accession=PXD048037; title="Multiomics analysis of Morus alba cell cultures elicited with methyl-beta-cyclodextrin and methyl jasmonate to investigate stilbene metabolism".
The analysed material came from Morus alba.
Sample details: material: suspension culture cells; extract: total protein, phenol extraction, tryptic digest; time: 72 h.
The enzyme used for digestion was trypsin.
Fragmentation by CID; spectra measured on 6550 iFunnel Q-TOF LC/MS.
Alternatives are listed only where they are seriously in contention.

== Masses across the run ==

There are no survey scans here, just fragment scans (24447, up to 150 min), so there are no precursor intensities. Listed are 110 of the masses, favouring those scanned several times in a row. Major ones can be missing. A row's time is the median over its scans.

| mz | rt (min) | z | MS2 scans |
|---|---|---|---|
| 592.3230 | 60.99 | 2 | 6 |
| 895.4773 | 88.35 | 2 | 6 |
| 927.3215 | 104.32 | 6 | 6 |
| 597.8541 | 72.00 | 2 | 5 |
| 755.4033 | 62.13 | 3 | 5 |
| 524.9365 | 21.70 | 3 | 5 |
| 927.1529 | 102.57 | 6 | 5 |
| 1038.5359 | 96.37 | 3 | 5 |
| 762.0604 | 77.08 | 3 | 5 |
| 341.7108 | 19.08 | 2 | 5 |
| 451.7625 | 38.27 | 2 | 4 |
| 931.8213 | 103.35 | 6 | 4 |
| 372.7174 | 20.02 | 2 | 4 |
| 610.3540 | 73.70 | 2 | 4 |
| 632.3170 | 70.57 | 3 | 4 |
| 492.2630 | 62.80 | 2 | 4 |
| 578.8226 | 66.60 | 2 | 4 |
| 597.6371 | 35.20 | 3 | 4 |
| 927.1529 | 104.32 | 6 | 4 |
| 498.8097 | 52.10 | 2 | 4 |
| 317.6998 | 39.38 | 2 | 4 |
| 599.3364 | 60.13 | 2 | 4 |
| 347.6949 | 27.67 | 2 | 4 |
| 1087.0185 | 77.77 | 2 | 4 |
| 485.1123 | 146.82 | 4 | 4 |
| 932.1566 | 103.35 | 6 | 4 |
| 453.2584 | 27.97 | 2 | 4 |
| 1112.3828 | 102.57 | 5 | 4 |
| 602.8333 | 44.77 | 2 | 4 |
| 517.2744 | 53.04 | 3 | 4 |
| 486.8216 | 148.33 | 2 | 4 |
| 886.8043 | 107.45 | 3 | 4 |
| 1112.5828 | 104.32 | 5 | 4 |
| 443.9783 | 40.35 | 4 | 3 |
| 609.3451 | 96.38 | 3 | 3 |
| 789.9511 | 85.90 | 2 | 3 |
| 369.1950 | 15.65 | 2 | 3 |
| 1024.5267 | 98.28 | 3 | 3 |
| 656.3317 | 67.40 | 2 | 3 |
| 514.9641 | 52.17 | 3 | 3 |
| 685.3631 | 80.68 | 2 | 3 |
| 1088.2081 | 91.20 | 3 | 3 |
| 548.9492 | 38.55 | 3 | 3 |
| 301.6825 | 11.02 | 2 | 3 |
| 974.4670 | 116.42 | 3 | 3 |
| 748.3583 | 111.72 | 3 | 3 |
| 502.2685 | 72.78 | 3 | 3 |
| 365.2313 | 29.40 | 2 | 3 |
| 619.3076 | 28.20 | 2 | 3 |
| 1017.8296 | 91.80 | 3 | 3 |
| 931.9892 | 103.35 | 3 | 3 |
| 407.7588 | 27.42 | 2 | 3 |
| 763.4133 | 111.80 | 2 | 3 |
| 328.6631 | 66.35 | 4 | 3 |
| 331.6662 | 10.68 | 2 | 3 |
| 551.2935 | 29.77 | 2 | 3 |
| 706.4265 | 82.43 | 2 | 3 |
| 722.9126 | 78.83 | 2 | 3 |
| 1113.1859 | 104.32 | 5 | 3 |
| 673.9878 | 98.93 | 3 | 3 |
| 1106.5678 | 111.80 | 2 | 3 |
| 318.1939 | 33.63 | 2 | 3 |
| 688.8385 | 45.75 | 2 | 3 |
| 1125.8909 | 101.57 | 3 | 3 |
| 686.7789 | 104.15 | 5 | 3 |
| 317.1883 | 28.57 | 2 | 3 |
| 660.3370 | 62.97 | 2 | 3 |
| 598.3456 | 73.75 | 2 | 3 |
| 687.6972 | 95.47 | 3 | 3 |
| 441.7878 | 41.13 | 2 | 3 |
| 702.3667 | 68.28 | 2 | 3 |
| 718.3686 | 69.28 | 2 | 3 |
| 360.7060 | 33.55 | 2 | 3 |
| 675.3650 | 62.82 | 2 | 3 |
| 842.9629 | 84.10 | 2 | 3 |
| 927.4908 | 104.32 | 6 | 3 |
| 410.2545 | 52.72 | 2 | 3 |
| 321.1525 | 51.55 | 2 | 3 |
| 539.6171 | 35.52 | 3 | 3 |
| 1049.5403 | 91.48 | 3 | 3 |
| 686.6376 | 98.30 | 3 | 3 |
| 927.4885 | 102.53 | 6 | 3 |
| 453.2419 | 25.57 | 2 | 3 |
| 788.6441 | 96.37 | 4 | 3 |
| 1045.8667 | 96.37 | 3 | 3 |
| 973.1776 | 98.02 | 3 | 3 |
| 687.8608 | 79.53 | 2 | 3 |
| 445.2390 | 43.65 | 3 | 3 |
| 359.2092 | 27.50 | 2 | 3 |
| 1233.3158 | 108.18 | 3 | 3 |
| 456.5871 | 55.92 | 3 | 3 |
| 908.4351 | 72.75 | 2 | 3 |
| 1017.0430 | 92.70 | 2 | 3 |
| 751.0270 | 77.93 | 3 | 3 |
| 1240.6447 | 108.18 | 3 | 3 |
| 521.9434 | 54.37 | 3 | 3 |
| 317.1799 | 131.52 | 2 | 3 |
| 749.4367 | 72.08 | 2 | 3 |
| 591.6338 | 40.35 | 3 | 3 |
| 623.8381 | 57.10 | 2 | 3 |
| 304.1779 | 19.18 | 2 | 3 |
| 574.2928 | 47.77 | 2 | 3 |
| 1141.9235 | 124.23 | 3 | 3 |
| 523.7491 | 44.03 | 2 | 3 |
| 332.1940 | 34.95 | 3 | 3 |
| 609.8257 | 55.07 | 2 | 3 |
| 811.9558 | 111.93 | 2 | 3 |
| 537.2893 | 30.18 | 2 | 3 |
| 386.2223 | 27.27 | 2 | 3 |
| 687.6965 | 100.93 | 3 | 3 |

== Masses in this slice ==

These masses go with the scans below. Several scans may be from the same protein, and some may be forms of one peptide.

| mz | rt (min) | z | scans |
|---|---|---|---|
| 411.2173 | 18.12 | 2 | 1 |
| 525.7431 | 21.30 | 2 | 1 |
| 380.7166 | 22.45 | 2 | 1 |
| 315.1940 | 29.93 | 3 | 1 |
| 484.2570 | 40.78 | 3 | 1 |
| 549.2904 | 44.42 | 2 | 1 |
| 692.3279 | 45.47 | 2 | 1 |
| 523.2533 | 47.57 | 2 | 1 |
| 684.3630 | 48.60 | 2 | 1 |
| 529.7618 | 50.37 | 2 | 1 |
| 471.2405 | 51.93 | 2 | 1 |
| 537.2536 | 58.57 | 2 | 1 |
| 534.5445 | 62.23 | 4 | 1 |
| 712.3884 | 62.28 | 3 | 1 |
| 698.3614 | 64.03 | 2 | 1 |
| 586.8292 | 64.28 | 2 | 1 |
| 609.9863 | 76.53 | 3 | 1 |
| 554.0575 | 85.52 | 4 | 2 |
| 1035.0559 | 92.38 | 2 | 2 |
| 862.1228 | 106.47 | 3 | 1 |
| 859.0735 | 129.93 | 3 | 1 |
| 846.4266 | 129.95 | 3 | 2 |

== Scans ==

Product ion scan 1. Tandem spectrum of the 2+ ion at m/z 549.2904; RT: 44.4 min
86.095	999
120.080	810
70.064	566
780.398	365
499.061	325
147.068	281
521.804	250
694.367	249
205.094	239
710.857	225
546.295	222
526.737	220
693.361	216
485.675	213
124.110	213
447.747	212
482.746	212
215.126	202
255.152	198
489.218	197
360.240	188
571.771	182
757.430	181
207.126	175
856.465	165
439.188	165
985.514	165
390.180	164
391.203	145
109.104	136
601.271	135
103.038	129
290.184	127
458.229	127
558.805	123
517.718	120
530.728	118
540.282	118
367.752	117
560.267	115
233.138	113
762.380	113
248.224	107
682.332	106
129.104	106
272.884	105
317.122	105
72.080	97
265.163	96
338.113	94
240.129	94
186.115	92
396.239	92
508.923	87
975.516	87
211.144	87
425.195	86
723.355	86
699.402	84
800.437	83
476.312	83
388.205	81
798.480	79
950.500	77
Putative peptide: FGISFADGKR
Conf.: 99%
From: NADP-dependent oxidoreductase domain-containing protein (L484_021750, W9RWG0, Morus notabilis)
What each peak is:
86.095	999 Imm-L/I
120.080	810 Imm-F
70.064	566 unknown
780.398	365 y7
499.061	325 unknown
147.068	281 unknown
521.804	250 unknown
694.367	249 unknown
205.094	239 b2
710.857	225 unknown
546.295	222 y5
526.737	220 unknown
693.361	216 y6
485.675	213 unknown
124.110	213 unknown
447.747	212 unknown
482.746	212 unknown
215.126	202 unknown
255.152	198 unknown
489.218	197 unknown
360.240	188 y3
571.771	182 unknown
757.430	181 unknown
207.126	175 unknown
856.465	165 unknown
439.188	165 unknown
985.514	165 unknown
390.180	164 unknown
391.203	145 unknown
109.104	136 unknown
601.271	135 unknown
103.038	129 unknown
290.184	127 a3
458.229	127 y4-NH3
558.805	123 unknown
517.718	120 unknown
530.728	118 unknown
540.282	118 precursor-H2O++
367.752	117 unknown
560.267	115 unknown
233.138	113 unknown
762.380	113 y7-H2O
248.224	107 unknown
682.332	106 unknown
129.104	106 unknown
272.884	105 unknown
317.122	105 unknown
72.080	97 unknown
265.163	96 unknown
338.113	94 unknown
240.129	94 unknown
186.115	92 unknown
396.239	92 unknown
508.923	87 unknown
975.516	87 unknown
211.144	87 unknown
425.195	86 unknown
723.355	86 unknown
699.402	84 unknown
800.437	83 unknown
476.312	83 unknown
388.205	81 unknown
798.480	79 unknown
950.500	77 y9

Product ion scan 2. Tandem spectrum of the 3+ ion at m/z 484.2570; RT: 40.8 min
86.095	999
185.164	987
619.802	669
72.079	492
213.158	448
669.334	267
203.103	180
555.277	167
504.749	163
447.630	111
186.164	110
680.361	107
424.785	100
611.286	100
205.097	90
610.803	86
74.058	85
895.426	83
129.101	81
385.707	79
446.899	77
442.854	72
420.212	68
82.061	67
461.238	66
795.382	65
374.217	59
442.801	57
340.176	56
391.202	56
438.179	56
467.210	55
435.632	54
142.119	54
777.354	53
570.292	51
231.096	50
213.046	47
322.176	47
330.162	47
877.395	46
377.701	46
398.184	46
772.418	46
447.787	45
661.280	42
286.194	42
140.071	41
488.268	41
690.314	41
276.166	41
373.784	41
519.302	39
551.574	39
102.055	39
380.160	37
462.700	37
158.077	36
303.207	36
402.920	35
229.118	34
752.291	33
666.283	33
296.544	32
Putative peptide: LVETLTDNDFRK
Conf.: 90%
From: NADP-dependent oxidoreductase domain-containing protein (L484_021750, W9RWG0, Morus notabilis)
What each peak is:
86.095	999 Imm-L/I
185.164	987 a2
619.802	669 y10++
72.079	492 Imm-V
213.158	448 b2
669.334	267 y11++
203.103	180 internal ET-CO
555.277	167 y9++
504.749	163 y8++
447.630	111 unknown
186.164	110 unknown
680.361	107 unknown
424.785	100 unknown
611.286	100 y10-NH3++
205.097	90 unknown
610.803	86 y10-H2O++
74.058	85 unknown
895.426	83 y7
129.101	81 y1-H2O
385.707	79 unknown
446.899	77 unknown
442.854	72 unknown
420.212	68 unknown
82.061	67 unknown
461.238	66 unknown
795.382	65 unknown
374.217	59 unknown
442.801	57 unknown
340.176	56 y5++
391.202	56 unknown
438.179	56 unknown
467.210	55 unknown
435.632	54 unknown
142.119	54 unknown
777.354	53 y6-NH3
570.292	51 unknown
231.096	50 internal ET
213.046	47 unknown
322.176	47 unknown
330.162	47 internal VET
877.395	46 y7-H2O
377.701	46 unknown
398.184	46 unknown
772.418	46 b7
447.787	45 unknown
661.280	42 unknown
286.194	42 unknown
140.071	41 unknown
488.268	41 unknown
690.314	41 unknown
276.166	41 unknown
373.784	41 unknown
519.302	39 unknown
551.574	39 unknown
102.055	39 Imm-E
380.160	37 unknown
462.700	37 unknown
158.077	36 unknown
303.207	36 y2
402.920	35 unknown
229.118	34 internal VE
752.291	33 unknown
666.283	33 unknown
296.544	32 unknown

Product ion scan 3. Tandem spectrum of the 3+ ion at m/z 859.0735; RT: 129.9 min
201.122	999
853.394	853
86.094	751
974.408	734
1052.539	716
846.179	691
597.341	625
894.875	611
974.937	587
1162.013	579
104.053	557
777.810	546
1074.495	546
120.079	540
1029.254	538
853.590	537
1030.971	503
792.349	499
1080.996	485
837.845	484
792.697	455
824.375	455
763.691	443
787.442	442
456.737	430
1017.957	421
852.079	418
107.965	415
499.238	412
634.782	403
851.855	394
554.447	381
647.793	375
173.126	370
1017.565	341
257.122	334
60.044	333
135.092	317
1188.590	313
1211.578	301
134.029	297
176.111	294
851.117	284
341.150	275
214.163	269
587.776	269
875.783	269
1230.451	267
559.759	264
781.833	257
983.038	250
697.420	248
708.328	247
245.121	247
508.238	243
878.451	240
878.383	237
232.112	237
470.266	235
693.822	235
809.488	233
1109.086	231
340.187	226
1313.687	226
Putative peptide: unidentified

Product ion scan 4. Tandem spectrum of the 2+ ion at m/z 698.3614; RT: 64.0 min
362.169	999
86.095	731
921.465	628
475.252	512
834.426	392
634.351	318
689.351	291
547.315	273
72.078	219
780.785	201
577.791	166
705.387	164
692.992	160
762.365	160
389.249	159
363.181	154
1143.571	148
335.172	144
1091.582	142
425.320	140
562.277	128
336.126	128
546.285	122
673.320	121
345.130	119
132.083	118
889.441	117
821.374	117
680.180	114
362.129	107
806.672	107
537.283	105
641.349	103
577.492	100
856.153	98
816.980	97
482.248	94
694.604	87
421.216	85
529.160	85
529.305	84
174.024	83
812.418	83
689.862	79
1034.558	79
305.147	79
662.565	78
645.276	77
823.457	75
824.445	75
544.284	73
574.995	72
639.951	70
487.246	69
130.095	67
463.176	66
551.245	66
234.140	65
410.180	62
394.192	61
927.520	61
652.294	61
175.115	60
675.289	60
Putative peptide: [Formyl]-YIGLSEASASTIR
Conf.: 90%
From: NADP-dependent oxidoreductase domain-containing protein (L484_021750, W9RWG0, Morus notabilis)
What each peak is:
362.169	999 b3
86.095	731 Imm-L/I
921.465	628 y9
475.252	512 b4
834.426	392 y8
634.351	318 y6
689.351	291 precursor-H2O++
547.315	273 y5
72.078	219 unknown
780.785	201 unknown
577.791	166 unknown
705.387	164 y7
692.992	160 unknown
762.365	160 b7
389.249	159 y3
363.181	154 unknown
1143.571	148 unknown
335.172	144 unknown
1091.582	142 y11
425.320	140 unknown
562.277	128 b5
336.126	128 unknown
546.285	122 y11++
673.320	121 b6-H2O
345.130	119 unknown
132.083	118 unknown
889.441	117 unknown
821.374	117 unknown
680.180	114 unknown
362.129	107 unknown
806.672	107 unknown
537.283	105 y11-H2O++
641.349	103 unknown
577.492	100 unknown
856.153	98 unknown
816.980	97 unknown
482.248	94 unknown
694.604	87 unknown
421.216	85 unknown
529.160	85 unknown
529.305	84 y5-H2O
174.024	83 unknown
812.418	83 unknown
689.862	79 unknown
1034.558	79 y10
305.147	79 b2
662.565	78 unknown
645.276	77 unknown
823.457	75 unknown
824.445	75 unknown
544.284	73 b5-H2O
574.995	72 unknown
639.951	70 unknown
487.246	69 unknown
130.095	67 unknown
463.176	66 unknown
551.245	66 unknown
234.140	65 unknown
410.180	62 unknown
394.192	61 unknown
927.520	61 unknown
652.294	61 unknown
175.115	60 y1
675.289	60 unknown

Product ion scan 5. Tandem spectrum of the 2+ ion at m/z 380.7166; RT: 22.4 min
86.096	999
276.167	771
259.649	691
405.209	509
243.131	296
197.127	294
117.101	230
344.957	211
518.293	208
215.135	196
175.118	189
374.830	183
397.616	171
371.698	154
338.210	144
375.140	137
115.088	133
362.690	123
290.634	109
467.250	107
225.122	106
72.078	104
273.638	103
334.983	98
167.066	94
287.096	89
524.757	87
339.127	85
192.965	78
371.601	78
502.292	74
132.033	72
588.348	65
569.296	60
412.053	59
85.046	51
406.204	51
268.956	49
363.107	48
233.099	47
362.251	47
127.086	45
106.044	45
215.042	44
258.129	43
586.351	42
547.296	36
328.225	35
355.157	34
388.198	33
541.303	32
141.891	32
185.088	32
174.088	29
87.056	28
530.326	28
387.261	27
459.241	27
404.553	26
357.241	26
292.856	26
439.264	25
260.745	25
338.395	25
Putative peptide: not identified

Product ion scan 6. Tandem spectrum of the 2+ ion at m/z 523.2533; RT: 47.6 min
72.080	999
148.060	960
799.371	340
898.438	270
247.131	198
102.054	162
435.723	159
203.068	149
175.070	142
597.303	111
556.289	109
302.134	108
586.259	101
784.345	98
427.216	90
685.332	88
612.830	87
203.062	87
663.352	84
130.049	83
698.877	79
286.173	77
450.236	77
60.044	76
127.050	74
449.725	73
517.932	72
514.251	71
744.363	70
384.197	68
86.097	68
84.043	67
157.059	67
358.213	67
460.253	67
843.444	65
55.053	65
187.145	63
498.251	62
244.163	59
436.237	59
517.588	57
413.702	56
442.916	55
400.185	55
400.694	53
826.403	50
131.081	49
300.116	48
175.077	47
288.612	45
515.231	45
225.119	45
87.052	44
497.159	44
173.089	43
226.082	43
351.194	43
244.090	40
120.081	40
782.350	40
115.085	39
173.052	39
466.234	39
Putative peptide: SDVFHVNVE
Conf.: 99%
From: SHSP domain-containing protein (L484_001270, W9T1J8, Morus notabilis)
What each peak is:
72.080	999 Imm-V
148.060	960 y1
799.371	340 b7
898.438	270 b8
247.131	198 y2
102.054	162 Imm-E
435.723	159 unknown
203.068	149 b2
175.070	142 a2
597.303	111 y5
556.289	109 unknown
302.134	108 b3
586.259	101 b5
784.345	98 unknown
427.216	90 unknown
685.332	88 b6
612.830	87 unknown
203.062	87 unknown
663.352	84 unknown
130.049	83 y1-H2O
698.877	79 unknown
286.173	77 unknown
450.236	77 unknown
60.044	76 a1
127.050	74 unknown
449.725	73 b8++
517.932	72 unknown
514.251	71 precursor-H2O++
744.363	70 y6
384.197	68 unknown
86.097	68 unknown
84.043	67 Imm-E-H2O
157.059	67 unknown
358.213	67 unknown
460.253	67 unknown
843.444	65 y7
55.053	65 unknown
187.145	63 unknown
498.251	62 unknown
244.163	59 unknown
436.237	59 unknown
517.588	57 unknown
413.702	56 y7-NH3++
442.916	55 unknown
400.185	55 b7++
400.694	53 unknown
826.403	50 y7-NH3
131.081	49 unknown
300.116	48 unknown
175.077	47 unknown
288.612	45 unknown
515.231	45 unknown
225.119	45 unknown
87.052	44 unknown
497.159	44 unknown
173.089	43 unknown
226.082	43 unknown
351.194	43 unknown
244.090	40 unknown
120.081	40 Imm-F
782.350	40 b7-NH3
115.085	39 unknown
173.052	39 unknown
466.234	39 unknown

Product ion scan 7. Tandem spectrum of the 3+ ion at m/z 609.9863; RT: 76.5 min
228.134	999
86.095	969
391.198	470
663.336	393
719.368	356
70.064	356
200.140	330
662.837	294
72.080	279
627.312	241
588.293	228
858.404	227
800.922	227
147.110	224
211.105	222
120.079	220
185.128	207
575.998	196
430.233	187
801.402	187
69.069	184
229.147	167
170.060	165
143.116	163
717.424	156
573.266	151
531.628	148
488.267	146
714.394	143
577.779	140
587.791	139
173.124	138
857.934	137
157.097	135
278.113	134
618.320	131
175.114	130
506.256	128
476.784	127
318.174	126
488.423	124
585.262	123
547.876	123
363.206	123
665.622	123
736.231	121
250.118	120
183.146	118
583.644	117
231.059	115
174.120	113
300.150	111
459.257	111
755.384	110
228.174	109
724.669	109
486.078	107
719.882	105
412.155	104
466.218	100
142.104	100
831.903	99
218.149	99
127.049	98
Putative peptide: INYIAVGNEVIHWGDK
Conf.: 99%
From: glucan endo-1,3-beta-D-glucosidase (L484_000349, W9SDZ3, Morus notabilis)
What each peak is:
228.134	999 b2
86.095	969 Imm-L/I
391.198	470 b3
663.336	393 y12++ iso1
719.368	356 y13++
70.064	356 unknown
200.140	330 a2
662.837	294 y12++
72.080	279 Imm-V
627.312	241 y11++
588.293	228 unknown
858.404	227 unknown
800.922	227 y14++
147.110	224 y1
211.105	222 b2-NH3
120.079	220 unknown
185.128	207 internal IA
575.998	196 unknown
430.233	187 unknown
801.402	187 unknown
69.069	184 unknown
229.147	167 unknown
170.060	165 unknown
143.116	163 unknown
717.424	156 unknown
573.266	151 unknown
531.628	148 unknown
488.267	146 unknown
714.394	143 b7-NH3
577.779	140 y10++
587.791	139 unknown
173.124	138 unknown
857.934	137 y15++
157.097	135 internal VG
278.113	134 internal NY
618.320	131 y11-H2O++
175.114	130 unknown
506.256	128 unknown
476.784	127 unknown
318.174	126 unknown
488.423	124 unknown
585.262	123 unknown
547.876	123 unknown
363.206	123 a3
665.622	123 unknown
736.231	121 unknown
250.118	120 internal NY-CO
183.146	118 unknown
583.644	117 unknown
231.059	115 unknown
174.120	113 unknown
300.150	111 unknown
459.257	111 unknown
755.384	110 y6
228.174	109 unknown
724.669	109 unknown
486.078	107 unknown
719.882	105 unknown
412.155	104 unknown
466.218	100 unknown
142.104	100 unknown
831.903	99 unknown
218.149	99 unknown
127.049	98 unknown

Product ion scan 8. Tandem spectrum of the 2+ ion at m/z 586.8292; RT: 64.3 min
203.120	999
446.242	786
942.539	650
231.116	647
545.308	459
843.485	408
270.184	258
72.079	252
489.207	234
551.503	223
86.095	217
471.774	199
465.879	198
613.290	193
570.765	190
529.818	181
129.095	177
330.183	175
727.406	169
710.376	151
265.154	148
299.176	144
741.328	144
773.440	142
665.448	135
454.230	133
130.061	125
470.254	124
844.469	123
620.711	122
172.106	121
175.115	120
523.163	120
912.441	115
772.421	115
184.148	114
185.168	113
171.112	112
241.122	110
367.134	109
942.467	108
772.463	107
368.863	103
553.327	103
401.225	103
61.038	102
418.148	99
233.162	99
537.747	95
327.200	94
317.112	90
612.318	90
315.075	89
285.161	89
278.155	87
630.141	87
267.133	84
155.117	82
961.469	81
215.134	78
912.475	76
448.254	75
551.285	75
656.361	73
Putative peptide: VMVANLVPAMK
Conf.: 99%
From: glucan endo-1,3-beta-D-glucosidase (L484_000349, W9SDZ3, Morus notabilis)
What each peak is:
203.120	999 a2
446.242	786 y4
942.539	650 y9
231.116	647 b2
545.308	459 y5
843.485	408 y8
270.184	258 unknown
72.079	252 Imm-V
489.207	234 unknown
551.503	223 unknown
86.095	217 Imm-L/I
471.774	199 y9++
465.879	198 unknown
613.290	193 unknown
570.765	190 unknown
529.818	181 unknown
129.095	177 unknown
330.183	175 b3
727.406	169 b7
710.376	151 unknown
265.154	148 unknown
299.176	144 unknown
741.328	144 unknown
773.440	142 unknown
665.448	135 unknown
454.230	133 unknown
130.061	125 unknown
470.254	124 unknown
844.469	123 unknown
620.711	122 unknown
172.106	121 unknown
175.115	120 unknown
523.163	120 unknown
912.441	115 unknown
772.421	115 unknown
184.148	114 unknown
185.168	113 unknown
171.112	112 internal VA
241.122	110 unknown
367.134	109 unknown
942.467	108 unknown
772.463	107 unknown
368.863	103 unknown
553.327	103 unknown
401.225	103 b4
61.038	102 unknown
418.148	99 unknown
233.162	99 unknown
537.747	95 unknown
327.200	94 internal NLV
317.112	90 unknown
612.318	90 unknown
315.075	89 unknown
285.161	89 unknown
278.155	87 y2
630.141	87 unknown
267.133	84 unknown
155.117	82 unknown
961.469	81 unknown
215.134	78 unknown
912.475	76 unknown
448.254	75 unknown
551.285	75 unknown
656.361	73 unknown

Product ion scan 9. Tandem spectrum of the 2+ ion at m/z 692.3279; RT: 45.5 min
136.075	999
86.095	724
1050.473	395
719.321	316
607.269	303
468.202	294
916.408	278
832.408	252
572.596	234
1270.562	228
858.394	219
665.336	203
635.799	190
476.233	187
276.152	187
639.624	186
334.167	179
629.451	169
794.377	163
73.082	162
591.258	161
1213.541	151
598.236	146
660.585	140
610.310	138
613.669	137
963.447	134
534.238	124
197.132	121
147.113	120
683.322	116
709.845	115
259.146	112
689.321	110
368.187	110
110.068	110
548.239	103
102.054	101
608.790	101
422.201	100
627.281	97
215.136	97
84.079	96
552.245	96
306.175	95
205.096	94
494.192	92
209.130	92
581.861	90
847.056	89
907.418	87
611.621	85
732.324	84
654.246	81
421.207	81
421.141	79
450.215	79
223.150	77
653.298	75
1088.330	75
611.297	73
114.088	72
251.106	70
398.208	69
Putative peptide: IGYSMIQDAEEK
Conf.: 99%
From: Cysteine synthase (L484_006184, W9QVD8, Morus notabilis)
What each peak is:
136.075	999 Imm-Y
86.095	724 Imm-L/I
1050.473	395 y9
719.321	316 y6
607.269	303 y10++
468.202	294 unknown
916.408	278 unknown
832.408	252 y7
572.596	234 unknown
1270.562	228 y11
858.394	219 unknown
665.336	203 b6
635.799	190 unknown
476.233	187 y4
276.152	187 y2
639.624	186 unknown
334.167	179 unknown
629.451	169 unknown
794.377	163 unknown
73.082	162 unknown
591.258	161 y5
1213.541	151 y10
598.236	146 unknown
660.585	140 unknown
610.310	138 unknown
613.669	137 unknown
963.447	134 y8
534.238	124 b5-H2O
197.132	121 unknown
147.113	120 y1
683.322	116 precursor-H2O++
709.845	115 unknown
259.146	112 unknown
689.321	110 unknown
368.187	110 unknown
110.068	110 unknown
548.239	103 unknown
102.054	101 Imm-E
608.790	101 unknown
422.201	100 unknown
627.281	97 y11-NH3++
215.136	97 unknown
84.079	96 unknown
552.245	96 b5
306.175	95 unknown
205.096	94 unknown
494.192	92 unknown
209.130	92 unknown
581.861	90 unknown
847.056	89 unknown
907.418	87 unknown
611.621	85 unknown
732.324	84 unknown
654.246	81 unknown
421.207	81 b4
421.141	79 unknown
450.215	79 unknown
223.150	77 unknown
653.298	75 unknown
1088.330	75 unknown
611.297	73 unknown
114.088	72 unknown
251.106	70 unknown
398.208	69 unknown

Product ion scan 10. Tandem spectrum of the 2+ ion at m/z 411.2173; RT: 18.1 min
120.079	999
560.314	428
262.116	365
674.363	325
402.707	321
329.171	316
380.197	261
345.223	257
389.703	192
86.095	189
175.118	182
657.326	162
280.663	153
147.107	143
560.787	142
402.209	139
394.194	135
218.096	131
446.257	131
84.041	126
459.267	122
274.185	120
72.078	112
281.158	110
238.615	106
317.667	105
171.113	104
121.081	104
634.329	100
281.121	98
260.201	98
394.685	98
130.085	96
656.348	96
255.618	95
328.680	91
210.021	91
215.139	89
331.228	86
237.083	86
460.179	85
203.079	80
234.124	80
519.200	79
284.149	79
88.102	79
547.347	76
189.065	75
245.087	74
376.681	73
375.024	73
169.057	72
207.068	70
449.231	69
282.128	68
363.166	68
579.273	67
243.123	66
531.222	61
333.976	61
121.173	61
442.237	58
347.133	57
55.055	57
Putative peptide: FNTNAVR
Conf.: 99%
From: SHSP domain-containing protein (L484_001270, W9T1J8, Morus notabilis)
What each peak is:
120.079	999 Imm-F
560.314	428 y5
262.116	365 b2
674.363	325 y6
402.707	321 precursor-NH3++
329.171	316 y6-NH3++
380.197	261 unknown
345.223	257 y3
389.703	192 unknown
86.095	189 unknown
175.118	182 y1
657.326	162 y6-NH3
280.663	153 y5++
147.107	143 unknown
560.787	142 unknown
402.209	139 precursor-H2O++
394.194	135 unknown
218.096	131 unknown
446.257	131 unknown
84.041	126 unknown
459.267	122 y4
274.185	120 y2
72.078	112 Imm-V
281.158	110 unknown
238.615	106 unknown
317.667	105 unknown
171.113	104 internal AV
121.081	104 Imm-F iso1
634.329	100 unknown
281.121	98 unknown
260.201	98 unknown
394.685	98 unknown
130.085	96 unknown
656.348	96 y6-H2O
255.618	95 unknown
328.680	91 y6-H2O++
210.021	91 unknown
215.139	89 unknown
331.228	86 unknown
237.083	86 unknown
460.179	85 b4-NH3
203.079	80 unknown
234.124	80 a2
519.200	79 unknown
284.149	79 unknown
88.102	79 unknown
547.347	76 unknown
189.065	75 unknown
245.087	74 unknown
376.681	73 unknown
375.024	73 unknown
169.057	72 unknown
207.068	70 unknown
449.231	69 unknown
282.128	68 unknown
363.166	68 b3
579.273	67 unknown
243.123	66 unknown
531.222	61 b5-NH3
333.976	61 unknown
121.173	61 unknown
442.237	58 y4-NH3
347.133	57 unknown
55.055	57 unknown

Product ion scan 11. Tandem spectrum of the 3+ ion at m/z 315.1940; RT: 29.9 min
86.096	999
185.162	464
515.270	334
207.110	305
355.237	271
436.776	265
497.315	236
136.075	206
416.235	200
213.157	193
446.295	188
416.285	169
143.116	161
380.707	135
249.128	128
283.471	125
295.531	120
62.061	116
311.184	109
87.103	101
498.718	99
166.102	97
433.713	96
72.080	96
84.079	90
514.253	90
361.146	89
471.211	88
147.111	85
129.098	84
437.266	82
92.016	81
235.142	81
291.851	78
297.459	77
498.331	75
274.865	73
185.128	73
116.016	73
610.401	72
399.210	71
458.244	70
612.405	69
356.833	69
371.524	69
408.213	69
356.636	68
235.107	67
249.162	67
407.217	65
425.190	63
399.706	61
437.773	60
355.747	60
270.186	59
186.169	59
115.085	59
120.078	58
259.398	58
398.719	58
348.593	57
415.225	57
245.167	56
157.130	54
Putative peptide: AYVLPRPK
Conf.: 90%
From: 60S ribosomal protein L4 (L484_003849, W9S2S7, Morus notabilis)
What each peak is:
86.096	999 Imm-L/I
185.162	464 unknown
515.270	334 unknown
207.110	305 a2
355.237	271 y6++
436.776	265 unknown
497.315	236 y4
136.075	206 Imm-Y
416.235	200 unknown
213.157	193 unknown
446.295	188 unknown
416.285	169 unknown
143.116	161 unknown
380.707	135 unknown
249.128	128 unknown
283.471	125 unknown
295.531	120 unknown
62.061	116 unknown
311.184	109 unknown
87.103	101 unknown
498.718	99 unknown
166.102	97 unknown
433.713	96 unknown
72.080	96 Imm-V
84.079	90 Imm-K-NH3
514.253	90 unknown
361.146	89 unknown
471.211	88 unknown
147.111	85 y1
129.098	84 unknown
437.266	82 unknown
92.016	81 unknown
235.142	81 unknown
291.851	78 unknown
297.459	77 unknown
498.331	75 unknown
274.865	73 unknown
185.128	73 unknown
116.016	73 unknown
610.401	72 y5
399.210	71 unknown
458.244	70 unknown
612.405	69 unknown
356.833	69 unknown
371.524	69 unknown
408.213	69 unknown
356.636	68 unknown
235.107	67 b2
249.162	67 y4++
407.217	65 unknown
425.190	63 unknown
399.706	61 unknown
437.773	60 unknown
355.747	60 unknown
270.186	59 unknown
186.169	59 unknown
115.085	59 unknown
120.078	58 unknown
259.398	58 unknown
398.719	58 unknown
348.593	57 unknown
415.225	57 unknown
245.167	56 unknown
157.130	54 unknown

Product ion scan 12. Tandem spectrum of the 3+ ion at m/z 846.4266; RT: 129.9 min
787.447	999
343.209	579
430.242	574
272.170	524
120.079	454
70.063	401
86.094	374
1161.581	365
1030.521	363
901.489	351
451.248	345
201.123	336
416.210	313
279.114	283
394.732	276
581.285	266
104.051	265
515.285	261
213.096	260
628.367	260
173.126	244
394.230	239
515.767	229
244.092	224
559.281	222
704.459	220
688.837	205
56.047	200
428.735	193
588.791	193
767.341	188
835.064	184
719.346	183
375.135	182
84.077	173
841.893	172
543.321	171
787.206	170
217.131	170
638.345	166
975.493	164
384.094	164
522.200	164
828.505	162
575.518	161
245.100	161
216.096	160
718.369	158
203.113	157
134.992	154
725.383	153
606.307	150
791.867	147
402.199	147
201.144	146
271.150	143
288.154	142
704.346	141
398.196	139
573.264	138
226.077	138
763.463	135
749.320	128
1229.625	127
Putative peptide: SLSQVLNLMDQFMENPFLSAPR
Conf.: 99%
From: SHSP domain-containing protein (L484_001270, W9T1J8, Morus notabilis)
What each peak is:
787.447	999 y7
343.209	579 y3
430.242	574 y4
272.170	524 y2
120.079	454 Imm-F
70.063	401 Imm-P
86.094	374 Imm-L/I
1161.581	365 y10
1030.521	363 y9
901.489	351 y8
451.248	345 y8++
201.123	336 b2
416.210	313 b4
279.114	283 internal FM
394.732	276 unknown
581.285	266 y10++
104.051	265 Imm-M
515.285	261 b5
213.096	260 unknown
628.367	260 b6
173.126	244 a2
394.230	239 y7++
515.767	229 y9++
244.092	224 internal DQ
559.281	222 unknown
704.459	220 unknown
688.837	205 unknown
56.047	200 unknown
428.735	193 unknown
588.791	193 unknown
767.341	188 unknown
835.064	184 unknown
719.346	183 unknown
375.135	182 internal MDQ
84.077	173 unknown
841.893	172 y14++
543.321	171 y5
787.206	170 unknown
217.131	170 unknown
638.345	166 unknown
975.493	164 unknown
384.094	164 unknown
522.200	164 internal MDQF
828.505	162 unknown
575.518	161 unknown
245.100	161 unknown
216.096	160 internal SQ
718.369	158 unknown
203.113	157 unknown
134.992	154 unknown
725.383	153 b7-NH3
606.307	150 unknown
791.867	147 unknown
402.199	147 unknown
201.144	146 unknown
271.150	143 unknown
288.154	142 b3
704.346	141 unknown
398.196	139 b4-H2O
573.264	138 unknown
226.077	138 unknown
763.463	135 unknown
749.320	128 unknown
1229.625	127 b11

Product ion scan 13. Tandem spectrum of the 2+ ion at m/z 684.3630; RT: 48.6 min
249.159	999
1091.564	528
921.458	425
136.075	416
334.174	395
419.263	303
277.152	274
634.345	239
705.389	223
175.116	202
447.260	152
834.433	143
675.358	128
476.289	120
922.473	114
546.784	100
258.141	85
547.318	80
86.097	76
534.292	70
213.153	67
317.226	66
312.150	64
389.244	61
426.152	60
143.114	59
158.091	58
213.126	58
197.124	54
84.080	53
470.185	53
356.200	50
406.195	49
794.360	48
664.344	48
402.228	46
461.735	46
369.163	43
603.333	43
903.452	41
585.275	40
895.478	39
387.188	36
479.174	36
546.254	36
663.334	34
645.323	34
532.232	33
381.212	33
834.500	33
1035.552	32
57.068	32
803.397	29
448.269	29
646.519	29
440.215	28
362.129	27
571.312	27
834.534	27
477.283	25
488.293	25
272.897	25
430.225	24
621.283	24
Relative to scan 4, the neutral mass is about 28.00 Da lighter. The peaks in common include that scan's y1, y3, y5, y6, y7, y8, y9 and y11. Moved by the same mass: that scan's b2 to 277.152, b3 to 334.174, b4 to 447.260, b5 to 534.292.
Putative peptide: YIGLSEASASTIR
Conf.: 99%
From: NADP-dependent oxidoreductase domain-containing protein (L484_021750, W9RWG0, Morus notabilis)
What each peak is:
249.159	999 a2
1091.564	528 y11
921.458	425 y9
136.075	416 Imm-Y
334.174	395 b3
419.263	303 a4
277.152	274 b2
634.345	239 y6
705.389	223 y7
175.116	202 y1
447.260	152 b4
834.433	143 y8
675.358	128 precursor-H2O++
476.289	120 y4
922.473	114 unknown
546.784	100 unknown
258.141	85 unknown
547.318	80 y5
86.097	76 Imm-L/I
534.292	70 b5
213.153	67 unknown
317.226	66 unknown
312.150	64 unknown
389.244	61 y3
426.152	60 unknown
143.114	59 unknown
158.091	58 y1-NH3
213.126	58 unknown
197.124	54 unknown
84.080	53 unknown
470.185	53 unknown
356.200	50 unknown
406.195	49 unknown
794.360	48 unknown
664.344	48 unknown
402.228	46 unknown
461.735	46 unknown
369.163	43 unknown
603.333	43 unknown
903.452	41 y9-H2O
585.275	40 unknown
895.478	39 unknown
387.188	36 internal GLSE
479.174	36 unknown
546.254	36 unknown
663.334	34 b6
645.323	34 b6-H2O
532.232	33 unknown
381.212	33 unknown
834.500	33 unknown
1035.552	32 unknown
57.068	32 unknown
803.397	29 b8-H2O
448.269	29 unknown
646.519	29 unknown
440.215	28 unknown
362.129	27 unknown
571.312	27 unknown
834.534	27 unknown
477.283	25 unknown
488.293	25 unknown
272.897	25 unknown
430.225	24 unknown
621.283	24 unknown

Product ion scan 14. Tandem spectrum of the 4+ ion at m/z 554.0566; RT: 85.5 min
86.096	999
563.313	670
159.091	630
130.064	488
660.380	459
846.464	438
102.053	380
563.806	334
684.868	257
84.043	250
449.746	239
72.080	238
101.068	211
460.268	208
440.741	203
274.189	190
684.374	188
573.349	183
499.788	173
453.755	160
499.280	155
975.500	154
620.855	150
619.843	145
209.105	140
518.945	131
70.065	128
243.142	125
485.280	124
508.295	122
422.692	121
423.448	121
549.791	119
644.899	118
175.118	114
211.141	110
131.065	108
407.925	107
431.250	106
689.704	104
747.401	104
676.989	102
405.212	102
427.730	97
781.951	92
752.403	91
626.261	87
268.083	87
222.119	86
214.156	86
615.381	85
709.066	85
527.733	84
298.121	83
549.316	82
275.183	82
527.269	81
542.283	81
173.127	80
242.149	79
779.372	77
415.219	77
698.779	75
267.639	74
Putative peptide: AHAVHPITAVQLEWSLWVR
Conf.: 99%
From: NADP-dependent oxidoreductase domain-containing protein (L484_021750, W9RWG0, Morus notabilis)
What each peak is:
86.096	999 Imm-L/I
563.313	670 b11++
159.091	630 Imm-W
130.064	488 unknown
660.380	459 y5
846.464	438 y6
102.053	380 Imm-E
563.806	334 unknown
684.868	257 y11-H2O++
84.043	250 Imm-E-H2O
449.746	239 b9++
72.080	238 Imm-V
101.068	211 unknown
460.268	208 y3
440.741	203 b9-H2O++
274.189	190 y2
684.374	188 b13++
573.349	183 y4
499.788	173 unknown
453.755	160 unknown
499.280	155 b10++
975.500	154 y7
620.855	150 unknown
619.843	145 b12++
209.105	140 b2
518.945	131 unknown
70.065	128 Imm-P
243.142	125 unknown
485.280	124 unknown
508.295	122 unknown
422.692	121 unknown
423.448	121 unknown
549.791	119 precursor-NH3++++
644.899	118 unknown
175.118	114 y1
211.141	110 internal PI
131.065	108 unknown
407.925	107 unknown
431.250	106 unknown
689.704	104 unknown
747.401	104 unknown
676.989	102 unknown
405.212	102 unknown
427.730	97 unknown
781.951	92 unknown
752.403	91 unknown
626.261	87 unknown
268.083	87 unknown
222.119	86 unknown
214.156	86 internal QL-CO
615.381	85 unknown
709.066	85 unknown
527.733	84 unknown
298.121	83 unknown
549.316	82 unknown
275.183	82 unknown
527.269	81 unknown
542.283	81 unknown
173.127	80 unknown
242.149	79 internal QL
779.372	77 unknown
415.219	77 y6-NH3++
698.779	75 unknown
267.639	74 unknown

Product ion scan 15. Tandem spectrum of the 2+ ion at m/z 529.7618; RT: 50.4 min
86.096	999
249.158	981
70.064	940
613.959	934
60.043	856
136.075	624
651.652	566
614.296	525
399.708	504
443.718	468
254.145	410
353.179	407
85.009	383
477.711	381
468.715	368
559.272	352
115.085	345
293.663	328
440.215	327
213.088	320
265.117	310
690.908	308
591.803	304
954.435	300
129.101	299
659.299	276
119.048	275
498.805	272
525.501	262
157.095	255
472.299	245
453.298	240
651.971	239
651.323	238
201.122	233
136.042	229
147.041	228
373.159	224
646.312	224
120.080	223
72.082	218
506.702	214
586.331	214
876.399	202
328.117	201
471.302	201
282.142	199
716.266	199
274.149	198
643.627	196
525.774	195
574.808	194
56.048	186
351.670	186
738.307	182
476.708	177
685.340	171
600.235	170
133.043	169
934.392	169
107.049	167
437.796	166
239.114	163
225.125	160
Putative peptide: [Gln->pyro-Glu]-QIGAFPDAEK
Conf.: 90%
From: 60S ribosomal protein L4 (L484_003849, W9S2S7, Morus notabilis)
What each peak is:
86.096	999 Imm-L/I
249.158	981 unknown
70.064	940 Imm-P
613.959	934 unknown
60.043	856 unknown
136.075	624 unknown
651.652	566 unknown
614.296	525 unknown
399.708	504 unknown
443.718	468 unknown
254.145	410 unknown
353.179	407 b4
85.009	383 unknown
477.711	381 unknown
468.715	368 unknown
559.272	352 y5
115.085	345 unknown
293.663	328 unknown
440.215	327 unknown
213.088	320 unknown
265.117	310 b3-NH3
690.908	308 unknown
591.803	304 unknown
954.435	300 unknown
129.101	299 y1-H2O
659.299	276 unknown
119.048	275 unknown
498.805	272 unknown
525.501	262 unknown
157.095	255 unknown
472.299	245 unknown
453.298	240 unknown
651.971	239 unknown
651.323	238 unknown
201.122	233 unknown
136.042	229 unknown
147.041	228 unknown
373.159	224 unknown
646.312	224 unknown
120.080	223 Imm-F
72.082	218 unknown
506.702	214 unknown
586.331	214 unknown
876.399	202 unknown
328.117	201 unknown
471.302	201 unknown
282.142	199 b3
716.266	199 unknown
274.149	198 unknown
643.627	196 unknown
525.774	195 unknown
574.808	194 unknown
56.048	186 unknown
351.670	186 unknown
738.307	182 unknown
476.708	177 unknown
685.340	171 unknown
600.235	170 unknown
133.043	169 unknown
934.392	169 unknown
107.049	167 unknown
437.796	166 unknown
239.114	163 unknown
225.125	160 b2

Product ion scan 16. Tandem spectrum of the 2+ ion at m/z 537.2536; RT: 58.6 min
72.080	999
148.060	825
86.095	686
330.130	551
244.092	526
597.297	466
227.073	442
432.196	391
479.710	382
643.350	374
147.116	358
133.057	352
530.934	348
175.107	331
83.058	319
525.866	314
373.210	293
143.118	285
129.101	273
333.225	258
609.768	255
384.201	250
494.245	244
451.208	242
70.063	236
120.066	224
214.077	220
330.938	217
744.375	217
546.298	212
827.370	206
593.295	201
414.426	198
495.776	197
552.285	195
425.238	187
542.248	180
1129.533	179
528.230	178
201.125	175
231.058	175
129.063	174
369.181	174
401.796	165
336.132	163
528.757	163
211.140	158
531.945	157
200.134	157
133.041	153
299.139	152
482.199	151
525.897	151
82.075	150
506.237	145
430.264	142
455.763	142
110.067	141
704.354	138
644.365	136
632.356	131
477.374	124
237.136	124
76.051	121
Against scan 6, this peptide measures about 28.00 Da heavier. The peaks in common include scan 6's y1, y5 and y6. Shifted by that mass: scan 6's b3 to 330.130, b7 to 827.370.
Putative peptide: [Formyl]-SDVFHVNVE
Conf.: 80%
Alternative assignments: S[Formyl]DVFHVNVE (5%)
From: SHSP domain-containing protein (L484_001270, W9T1J8, Morus notabilis)
What each peak is (best match):
72.080	999 Imm-V
148.060	825 y1
86.095	686 unknown
330.130	551 b3
244.092	526 unknown
597.297	466 y5
227.073	442 unknown
432.196	391 unknown
479.710	382 unknown
643.350	374 unknown
147.116	358 unknown
133.057	352 unknown
530.934	348 unknown
175.107	331 unknown
83.058	319 unknown
525.866	314 unknown
373.210	293 unknown
143.118	285 unknown
129.101	273 unknown
333.225	258 unknown
609.768	255 unknown
384.201	250 internal VFH
494.245	244 unknown
451.208	242 unknown
70.063	236 unknown
120.066	224 unknown
214.077	220 unknown
330.938	217 unknown
744.375	217 y6
546.298	212 unknown
827.370	206 b7
593.295	201 unknown
414.426	198 unknown
495.776	197 unknown
552.285	195 unknown
425.238	187 unknown
542.248	180 unknown
1129.533	179 unknown
528.230	178 unknown
201.125	175 unknown
231.058	175 b2
129.063	174 unknown
369.181	174 unknown
401.796	165 unknown
336.132	163 unknown
528.757	163 unknown
211.140	158 unknown
531.945	157 unknown
200.134	157 unknown
133.041	153 unknown
299.139	152 unknown
482.199	151 unknown
525.897	151 unknown
82.075	150 unknown
506.237	145 unknown
430.264	142 unknown
455.763	142 unknown
110.067	141 unknown
704.354	138 unknown
644.365	136 unknown
632.356	131 unknown
477.374	124 unknown
237.136	124 unknown
76.051	121 unknown

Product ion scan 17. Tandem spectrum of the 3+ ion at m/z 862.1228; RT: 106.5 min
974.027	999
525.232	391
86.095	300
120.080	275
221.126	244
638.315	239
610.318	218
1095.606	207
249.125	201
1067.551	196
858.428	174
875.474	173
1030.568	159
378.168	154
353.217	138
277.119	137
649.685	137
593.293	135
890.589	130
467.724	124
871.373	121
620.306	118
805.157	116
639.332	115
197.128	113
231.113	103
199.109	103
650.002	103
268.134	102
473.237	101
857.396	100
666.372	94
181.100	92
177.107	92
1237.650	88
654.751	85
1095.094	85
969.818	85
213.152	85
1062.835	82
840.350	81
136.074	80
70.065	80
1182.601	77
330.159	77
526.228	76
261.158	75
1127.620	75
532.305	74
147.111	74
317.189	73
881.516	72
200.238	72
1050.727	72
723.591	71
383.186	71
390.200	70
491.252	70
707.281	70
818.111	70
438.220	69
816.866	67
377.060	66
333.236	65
Putative peptide: FTFELPTPTSILGLPIGQHISC[Carbamidomethyl]R
Conf.: 90%
From: NADH-cytochrome b5 reductase (L484_020174, W9QYB4, Morus notabilis)
What each peak is:
974.027	999 y18++
525.232	391 b4
86.095	300 Imm-L/I
120.080	275 Imm-F
221.126	244 a2
638.315	239 b5
610.318	218 y11-H2O++
1095.606	207 unknown
249.125	201 b2
1067.551	196 y9
858.428	174 unknown
875.474	173 unknown
1030.568	159 y19++
378.168	154 internal TFE
353.217	138 unknown
277.119	137 internal FE
649.685	137 unknown
593.293	135 unknown
890.589	130 unknown
467.724	124 unknown
871.373	121 unknown
620.306	118 b5-H2O
805.157	116 unknown
639.332	115 unknown
197.128	113 unknown
231.113	103 b2-H2O
199.109	103 internal PT
650.002	103 unknown
268.134	102 y4++
473.237	101 unknown
857.396	100 y7
666.372	94 unknown
181.100	92 unknown
177.107	92 unknown
1237.650	88 y11
654.751	85 unknown
1095.094	85 y20++
969.818	85 unknown
213.152	85 unknown
1062.835	82 unknown
840.350	81 unknown
136.074	80 unknown
70.065	80 Imm-P
1182.601	77 unknown
330.159	77 unknown
526.228	76 unknown
261.158	75 unknown
1127.620	75 unknown
532.305	74 unknown
147.111	74 unknown
317.189	73 unknown
881.516	72 unknown
200.238	72 unknown
1050.727	72 unknown
723.591	71 unknown
383.186	71 unknown
390.200	70 internal FEL
491.252	70 internal TFEL
707.281	70 unknown
818.111	70 unknown
438.220	69 unknown
816.866	67 unknown
377.060	66 unknown
333.236	65 unknown

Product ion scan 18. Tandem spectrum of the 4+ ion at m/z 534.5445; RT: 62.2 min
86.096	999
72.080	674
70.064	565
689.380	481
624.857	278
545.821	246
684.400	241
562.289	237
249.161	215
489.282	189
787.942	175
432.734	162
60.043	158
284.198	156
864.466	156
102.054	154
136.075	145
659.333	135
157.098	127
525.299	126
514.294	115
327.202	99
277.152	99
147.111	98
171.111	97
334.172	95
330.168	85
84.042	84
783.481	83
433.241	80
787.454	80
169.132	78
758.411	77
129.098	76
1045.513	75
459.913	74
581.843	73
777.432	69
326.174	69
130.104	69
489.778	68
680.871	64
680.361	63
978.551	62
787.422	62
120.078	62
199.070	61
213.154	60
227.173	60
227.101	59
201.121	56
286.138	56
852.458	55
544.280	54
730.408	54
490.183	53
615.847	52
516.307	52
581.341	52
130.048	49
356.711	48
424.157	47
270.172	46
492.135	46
Putative peptide: LYGVEPVESAILSGGKPGPHK
Conf.: 99%
From: Cysteine synthase (L484_006184, W9QVD8, Morus notabilis)
What each peak is:
86.096	999 Imm-L/I
72.080	674 Imm-V
70.064	565 Imm-P
689.380	481 y14++
624.857	278 y13++
545.821	246 y11++
684.400	241 unknown
562.289	237 b5
249.161	215 a2
489.282	189 y10++
787.942	175 unknown
432.734	162 y9++
60.043	158 unknown
284.198	156 unknown
864.466	156 y9
102.054	154 Imm-E
136.075	145 Imm-Y
659.333	135 b6
157.098	127 internal GV
525.299	126 y16+++
514.294	115 unknown
327.202	99 unknown
277.152	99 b2
147.111	98 y1
171.111	97 unknown
334.172	95 b3
330.168	85 unknown
84.042	84 unknown
783.481	83 unknown
433.241	80 b4
787.454	80 y16++
169.132	78 unknown
758.411	77 b7
129.098	76 unknown
1045.513	75 b10
459.913	74 y14+++
581.843	73 y12++ iso1
777.432	69 y8
326.174	69 unknown
130.104	69 unknown
489.778	68 unknown
680.871	64 y14-NH3++
680.361	63 y14-H2O++
978.551	62 unknown
787.422	62 unknown
120.078	62 unknown
199.070	61 unknown
213.154	60 unknown
227.173	60 internal IL
227.101	59 internal EP
201.121	56 internal LS
286.138	56 internal GVE
852.458	55 unknown
544.280	54 b5-H2O
730.408	54 y15-NH3++
490.183	53 unknown
615.847	52 y13-H2O++
516.307	52 unknown
581.341	52 y12++
130.048	49 unknown
356.711	48 unknown
424.157	47 unknown
270.172	46 unknown
492.135	46 unknown

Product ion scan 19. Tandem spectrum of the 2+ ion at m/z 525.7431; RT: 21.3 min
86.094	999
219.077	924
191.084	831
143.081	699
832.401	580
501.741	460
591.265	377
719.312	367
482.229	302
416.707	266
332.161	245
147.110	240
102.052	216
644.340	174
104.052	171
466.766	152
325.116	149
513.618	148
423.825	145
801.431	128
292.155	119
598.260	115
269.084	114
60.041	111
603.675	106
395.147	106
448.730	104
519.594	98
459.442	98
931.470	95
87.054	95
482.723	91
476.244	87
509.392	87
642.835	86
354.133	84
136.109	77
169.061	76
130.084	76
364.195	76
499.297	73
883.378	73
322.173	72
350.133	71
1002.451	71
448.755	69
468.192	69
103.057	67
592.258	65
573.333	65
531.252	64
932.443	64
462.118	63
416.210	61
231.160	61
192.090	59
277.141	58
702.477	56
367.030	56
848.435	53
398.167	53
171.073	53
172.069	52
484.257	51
Compared with scan 9, this peptide measures about 333.17 Da lighter. Recurring here: that scan's y1, y4, y5, y6 and y7. Moved by the same mass: scan 9's b5 to 219.077 (b2 here), b6 to 332.161 (b3 here).
Putative peptide: SMIQDAEEK
Conf.: 98%
From: Cysteine synthase (L484_006184, W9QVD8, Morus notabilis)
What each peak is:
86.094	999 Imm-L/I
219.077	924 b2
191.084	831 a2
143.081	699 unknown
832.401	580 y7
501.741	460 unknown
591.265	377 y5
719.312	367 y6
482.229	302 y8++
416.707	266 y7++
332.161	245 b3
147.110	240 y1
102.052	216 unknown
644.340	174 unknown
104.052	171 Imm-M
466.766	152 unknown
325.116	149 unknown
513.618	148 unknown
423.825	145 unknown
801.431	128 unknown
292.155	119 unknown
598.260	115 unknown
269.084	114 unknown
60.041	111 unknown
603.675	106 unknown
395.147	106 unknown
448.730	104 unknown
519.594	98 unknown
459.442	98 unknown
931.470	95 unknown
87.054	95 unknown
482.723	91 unknown
476.244	87 y4
509.392	87 unknown
642.835	86 unknown
354.133	84 unknown
136.109	77 unknown
169.061	76 unknown
130.084	76 y1-NH3
364.195	76 unknown
499.297	73 unknown
883.378	73 unknown
322.173	72 unknown
350.133	71 unknown
1002.451	71 unknown
448.755	69 unknown
468.192	69 unknown
103.057	67 unknown
592.258	65 unknown
573.333	65 unknown
531.252	64 unknown
932.443	64 unknown
462.118	63 unknown
416.210	61 unknown
231.160	61 unknown
192.090	59 unknown
277.141	58 unknown
702.477	56 unknown
367.030	56 unknown
848.435	53 unknown
398.167	53 unknown
171.073	53 unknown
172.069	52 unknown
484.257	51 unknown

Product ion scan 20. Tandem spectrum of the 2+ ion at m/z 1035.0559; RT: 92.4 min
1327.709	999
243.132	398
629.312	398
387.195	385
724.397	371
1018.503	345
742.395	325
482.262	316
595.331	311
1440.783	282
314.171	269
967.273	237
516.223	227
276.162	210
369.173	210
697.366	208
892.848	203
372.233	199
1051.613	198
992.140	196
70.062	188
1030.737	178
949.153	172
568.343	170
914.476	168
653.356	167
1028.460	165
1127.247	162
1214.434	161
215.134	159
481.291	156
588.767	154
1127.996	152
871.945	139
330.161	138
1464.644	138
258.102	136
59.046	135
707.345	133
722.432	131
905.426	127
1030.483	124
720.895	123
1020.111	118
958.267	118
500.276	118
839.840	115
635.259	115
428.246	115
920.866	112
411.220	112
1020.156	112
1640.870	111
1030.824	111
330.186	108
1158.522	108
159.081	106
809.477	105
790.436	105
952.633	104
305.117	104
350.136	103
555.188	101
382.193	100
Putative peptide: IESVAELPLVISDAAEGVEK
Conf.: 90%
From: 60S ribosomal protein L4 (L484_003849, W9S2S7, Morus notabilis)
What each peak is:
1327.709	999 y13
243.132	398 b2
629.312	398 b6
387.195	385 unknown
724.397	371 b7-H2O
1018.503	345 y10
742.395	325 b7
482.262	316 b5-H2O
595.331	311 unknown
1440.783	282 y14
314.171	269 internal AEL
967.273	237 unknown
516.223	227 unknown
276.162	210 unknown
369.173	210 unknown
697.366	208 unknown
892.848	203 unknown
372.233	199 unknown
1051.613	198 b10
992.140	196 unknown
70.062	188 unknown
1030.737	178 unknown
949.153	172 unknown
568.343	170 unknown
914.476	168 unknown
653.356	167 unknown
1028.460	165 unknown
1127.247	162 unknown
1214.434	161 unknown
215.134	159 unknown
481.291	156 unknown
588.767	154 unknown
1127.996	152 unknown
871.945	139 unknown
330.161	138 b3
1464.644	138 unknown
258.102	136 unknown
59.046	135 unknown
707.345	133 unknown
722.432	131 unknown
905.426	127 y9
1030.483	124 unknown
720.895	123 y14++
1020.111	118 unknown
958.267	118 unknown
500.276	118 b5
839.840	115 unknown
635.259	115 unknown
428.246	115 unknown
920.866	112 unknown
411.220	112 b4-H2O
1020.156	112 unknown
1640.870	111 y16
1030.824	111 unknown
330.186	108 unknown
1158.522	108 unknown
159.081	106 unknown
809.477	105 unknown
790.436	105 unknown
952.633	104 unknown
305.117	104 unknown
350.136	103 unknown
555.188	101 unknown
382.193	100 unknown

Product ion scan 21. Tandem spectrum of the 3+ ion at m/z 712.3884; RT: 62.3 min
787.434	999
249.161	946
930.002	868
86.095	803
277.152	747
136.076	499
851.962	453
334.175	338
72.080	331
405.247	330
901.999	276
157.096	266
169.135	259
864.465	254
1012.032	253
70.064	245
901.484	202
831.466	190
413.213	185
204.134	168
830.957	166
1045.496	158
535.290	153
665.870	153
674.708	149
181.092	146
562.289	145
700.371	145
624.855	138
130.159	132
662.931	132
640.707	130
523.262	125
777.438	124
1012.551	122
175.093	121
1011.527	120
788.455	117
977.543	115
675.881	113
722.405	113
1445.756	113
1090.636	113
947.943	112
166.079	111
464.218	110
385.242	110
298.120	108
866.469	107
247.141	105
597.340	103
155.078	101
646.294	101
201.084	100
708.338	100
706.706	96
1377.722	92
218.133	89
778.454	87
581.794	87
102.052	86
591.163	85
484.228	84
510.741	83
The same neutral mass as scan 18, at another charge and at about the same time. Shared peaks include scan 18's b2, b3, b5, y8, y9 and y13++.
Putative peptide: LYGVEPVESAILSGGKPGPHK
Conf.: 99%
From: Cysteine synthase (L484_006184, W9QVD8, Morus notabilis)
What each peak is:
787.434	999 y16++
249.161	946 a2
930.002	868 y19++
86.095	803 Imm-L/I
277.152	747 b2
136.076	499 Imm-Y
851.962	453 y17++
334.175	338 b3
72.080	331 Imm-V
405.247	330 unknown
901.999	276 unknown
157.096	266 internal GV
169.135	259 unknown
864.465	254 y9
1012.032	253 y20++ iso1
70.064	245 Imm-P
901.484	202 y18++
831.466	190 unknown
413.213	185 unknown
204.134	168 unknown
830.957	166 unknown
1045.496	158 unknown
535.290	153 y5
665.870	153 unknown
674.708	149 unknown
181.092	146 unknown
562.289	145 b5
700.371	145 unknown
624.855	138 y13++
130.159	132 unknown
662.931	132 unknown
640.707	130 unknown
523.262	125 unknown
777.438	124 y8
1012.551	122 unknown
175.093	121 unknown
1011.527	120 y20++
788.455	117 unknown
977.543	115 y10
675.881	113 unknown
722.405	113 unknown
1445.756	113 unknown
1090.636	113 y11
947.943	112 unknown
166.079	111 unknown
464.218	110 unknown
385.242	110 internal SAIL
298.120	108 unknown
866.469	107 unknown
247.141	105 unknown
597.340	103 unknown
155.078	101 unknown
646.294	101 unknown
201.084	100 unknown
708.338	100 unknown
706.706	96 precursor-NH3+++
1377.722	92 y14
218.133	89 unknown
778.454	87 unknown
581.794	87 unknown
102.052	86 unknown
591.163	85 unknown
484.228	84 unknown
510.741	83 unknown

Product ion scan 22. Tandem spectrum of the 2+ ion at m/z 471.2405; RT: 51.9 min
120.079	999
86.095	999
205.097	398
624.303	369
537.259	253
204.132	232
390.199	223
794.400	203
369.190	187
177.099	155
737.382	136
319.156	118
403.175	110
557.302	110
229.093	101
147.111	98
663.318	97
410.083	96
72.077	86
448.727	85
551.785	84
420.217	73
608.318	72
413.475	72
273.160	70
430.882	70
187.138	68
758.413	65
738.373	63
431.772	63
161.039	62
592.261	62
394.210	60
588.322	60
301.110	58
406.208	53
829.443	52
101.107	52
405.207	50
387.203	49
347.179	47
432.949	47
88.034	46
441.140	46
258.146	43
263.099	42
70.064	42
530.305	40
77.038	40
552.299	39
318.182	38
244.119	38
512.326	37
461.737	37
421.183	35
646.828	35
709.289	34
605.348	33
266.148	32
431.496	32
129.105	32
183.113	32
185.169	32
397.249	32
Relative to scan 1, the neutral mass is about 156.10 Da lighter. Shared peaks include that scan's b2. Moved by the same mass: scan 1's y5 to 390.199 (y4 here), y6 to 537.259 (y5 here), y7 to 624.303 (y6 here), y9 to 794.400 (y8 here).
Putative peptide: FGISFADGK
Conf.: 99%
From: NADP-dependent oxidoreductase domain-containing protein (L484_021750, W9RWG0, Morus notabilis)
What each peak is:
120.079	999 Imm-F
86.095	999 Imm-L/I
205.097	398 b2
624.303	369 y6
537.259	253 y5
204.132	232 y2
390.199	223 y4
794.400	203 y8
369.190	187 y7++
177.099	155 a2
737.382	136 y7
319.156	118 y3
403.175	110 unknown
557.302	110 unknown
229.093	101 unknown
147.111	98 y1
663.318	97 unknown
410.083	96 unknown
72.077	86 unknown
448.727	85 unknown
551.785	84 unknown
420.217	73 unknown
608.318	72 unknown
413.475	72 unknown
273.160	70 unknown
430.882	70 unknown
187.138	68 unknown
758.413	65 unknown
738.373	63 unknown
431.772	63 unknown
161.039	62 unknown
592.261	62 unknown
394.210	60 unknown
588.322	60 unknown
301.110	58 unknown
406.208	53 unknown
829.443	52 unknown
101.107	52 Imm-K
405.207	50 b4
387.203	49 b4-H2O
347.179	47 unknown
432.949	47 unknown
88.034	46 unknown
441.140	46 unknown
258.146	43 unknown
263.099	42 unknown
70.064	42 unknown
530.305	40 unknown
77.038	40 unknown
552.299	39 unknown
318.182	38 b3
244.119	38 unknown
512.326	37 unknown
461.737	37 unknown
421.183	35 unknown
646.828	35 unknown
709.289	34 unknown
605.348	33 unknown
266.148	32 unknown
431.496	32 unknown
129.105	32 unknown
183.113	32 unknown
185.169	32 unknown
397.249	32 unknown

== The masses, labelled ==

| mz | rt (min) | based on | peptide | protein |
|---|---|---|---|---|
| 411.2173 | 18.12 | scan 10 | FNTNAVR | SHSP domain-containing protein (W9T1J8) |
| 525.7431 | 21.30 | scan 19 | SMIQDAEEK | Cysteine synthase (W9QVD8) |
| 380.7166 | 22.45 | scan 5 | unknown | - |
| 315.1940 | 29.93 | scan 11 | AYVLPRPK | 60S ribosomal protein L4 (W9S2S7) |
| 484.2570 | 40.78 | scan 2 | LVETLTDNDFRK | NADP-dependent oxidoreductase domain-containing protein (W9RWG0) |
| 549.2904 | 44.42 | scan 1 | FGISFADGKR | NADP-dependent oxidoreductase domain-containing protein (W9RWG0) |
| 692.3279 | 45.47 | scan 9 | IGYSMIQDAEEK | Cysteine synthase (W9QVD8) |
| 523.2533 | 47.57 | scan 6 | SDVFHVNVE | SHSP domain-containing protein (W9T1J8) |
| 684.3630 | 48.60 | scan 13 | YIGLSEASASTIR | NADP-dependent oxidoreductase domain-containing protein (W9RWG0) |
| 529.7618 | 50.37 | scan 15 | [Gln->pyro-Glu]-QIGAFPDAEK | 60S ribosomal protein L4 (W9S2S7) |
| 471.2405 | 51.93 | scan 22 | FGISFADGK | NADP-dependent oxidoreductase domain-containing protein (W9RWG0) |
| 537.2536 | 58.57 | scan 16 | [Formyl]-SDVFHVNVE (site uncertain) | SHSP domain-containing protein (W9T1J8) |
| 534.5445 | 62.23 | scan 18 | LYGVEPVESAILSGGKPGPHK | Cysteine synthase (W9QVD8) |
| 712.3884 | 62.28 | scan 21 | LYGVEPVESAILSGGKPGPHK | Cysteine synthase (W9QVD8) |
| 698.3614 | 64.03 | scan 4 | [Formyl]-YIGLSEASASTIR | NADP-dependent oxidoreductase domain-containing protein (W9RWG0) |
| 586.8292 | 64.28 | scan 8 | VMVANLVPAMK | glucan endo-1,3-beta-D-glucosidase (W9SDZ3) |
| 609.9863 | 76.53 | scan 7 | INYIAVGNEVIHWGDK | glucan endo-1,3-beta-D-glucosidase (W9SDZ3) |
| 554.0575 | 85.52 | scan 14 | AHAVHPITAVQLEWSLWVR | NADP-dependent oxidoreductase domain-containing protein (W9RWG0) |
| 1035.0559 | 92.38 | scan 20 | IESVAELPLVISDAAEGVEK | 60S ribosomal protein L4 (W9S2S7) |
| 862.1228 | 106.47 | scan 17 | FTFELPTPTSILGLPIGQHISC[Carbamidomethyl]R | NADH-cytochrome b5 reductase (W9QYB4) |
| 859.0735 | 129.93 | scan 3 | unknown | - |
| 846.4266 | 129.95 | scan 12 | SLSQVLNLMDQFMENPFLSAPR | SHSP domain-containing protein (W9T1J8) |

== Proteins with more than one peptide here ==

- Scans 1, 2, 4, 13, 14 and 22: 5 peptides of NADP-dependent oxidoreductase domain-containing protein (L484_021750, W9RWG0, Morus notabilis). These scans cover residues 87-96, 180-192, 194-212 and 246-257 of its 369 residues.
- Scans 6, 10, 12 and 16: 3 peptides of SHSP domain-containing protein (L484_001270, W9T1J8, Morus notabilis). These scans cover residues 38-44, 88-109 and 209-217 of its 217 residues.
- Scans 7 and 8: 2 peptides of glucan endo-1,3-beta-D-glucosidase (L484_000349, W9SDZ3, Morus notabilis). These scans cover residues 140-166 of its 186 residues.
- Scans 9, 18, 19 and 21: 3 peptides of Cysteine synthase (L484_006184, W9QVD8, Morus notabilis). These scans cover residues 52-63 and 205-225 of its 325 residues.
- Scans 11, 15 and 20: 3 peptides of 60S ribosomal protein L4 (L484_003849, W9S2S7, Morus notabilis). These scans cover residues 150-169, 179-188 and 283-290 of its 408 residues.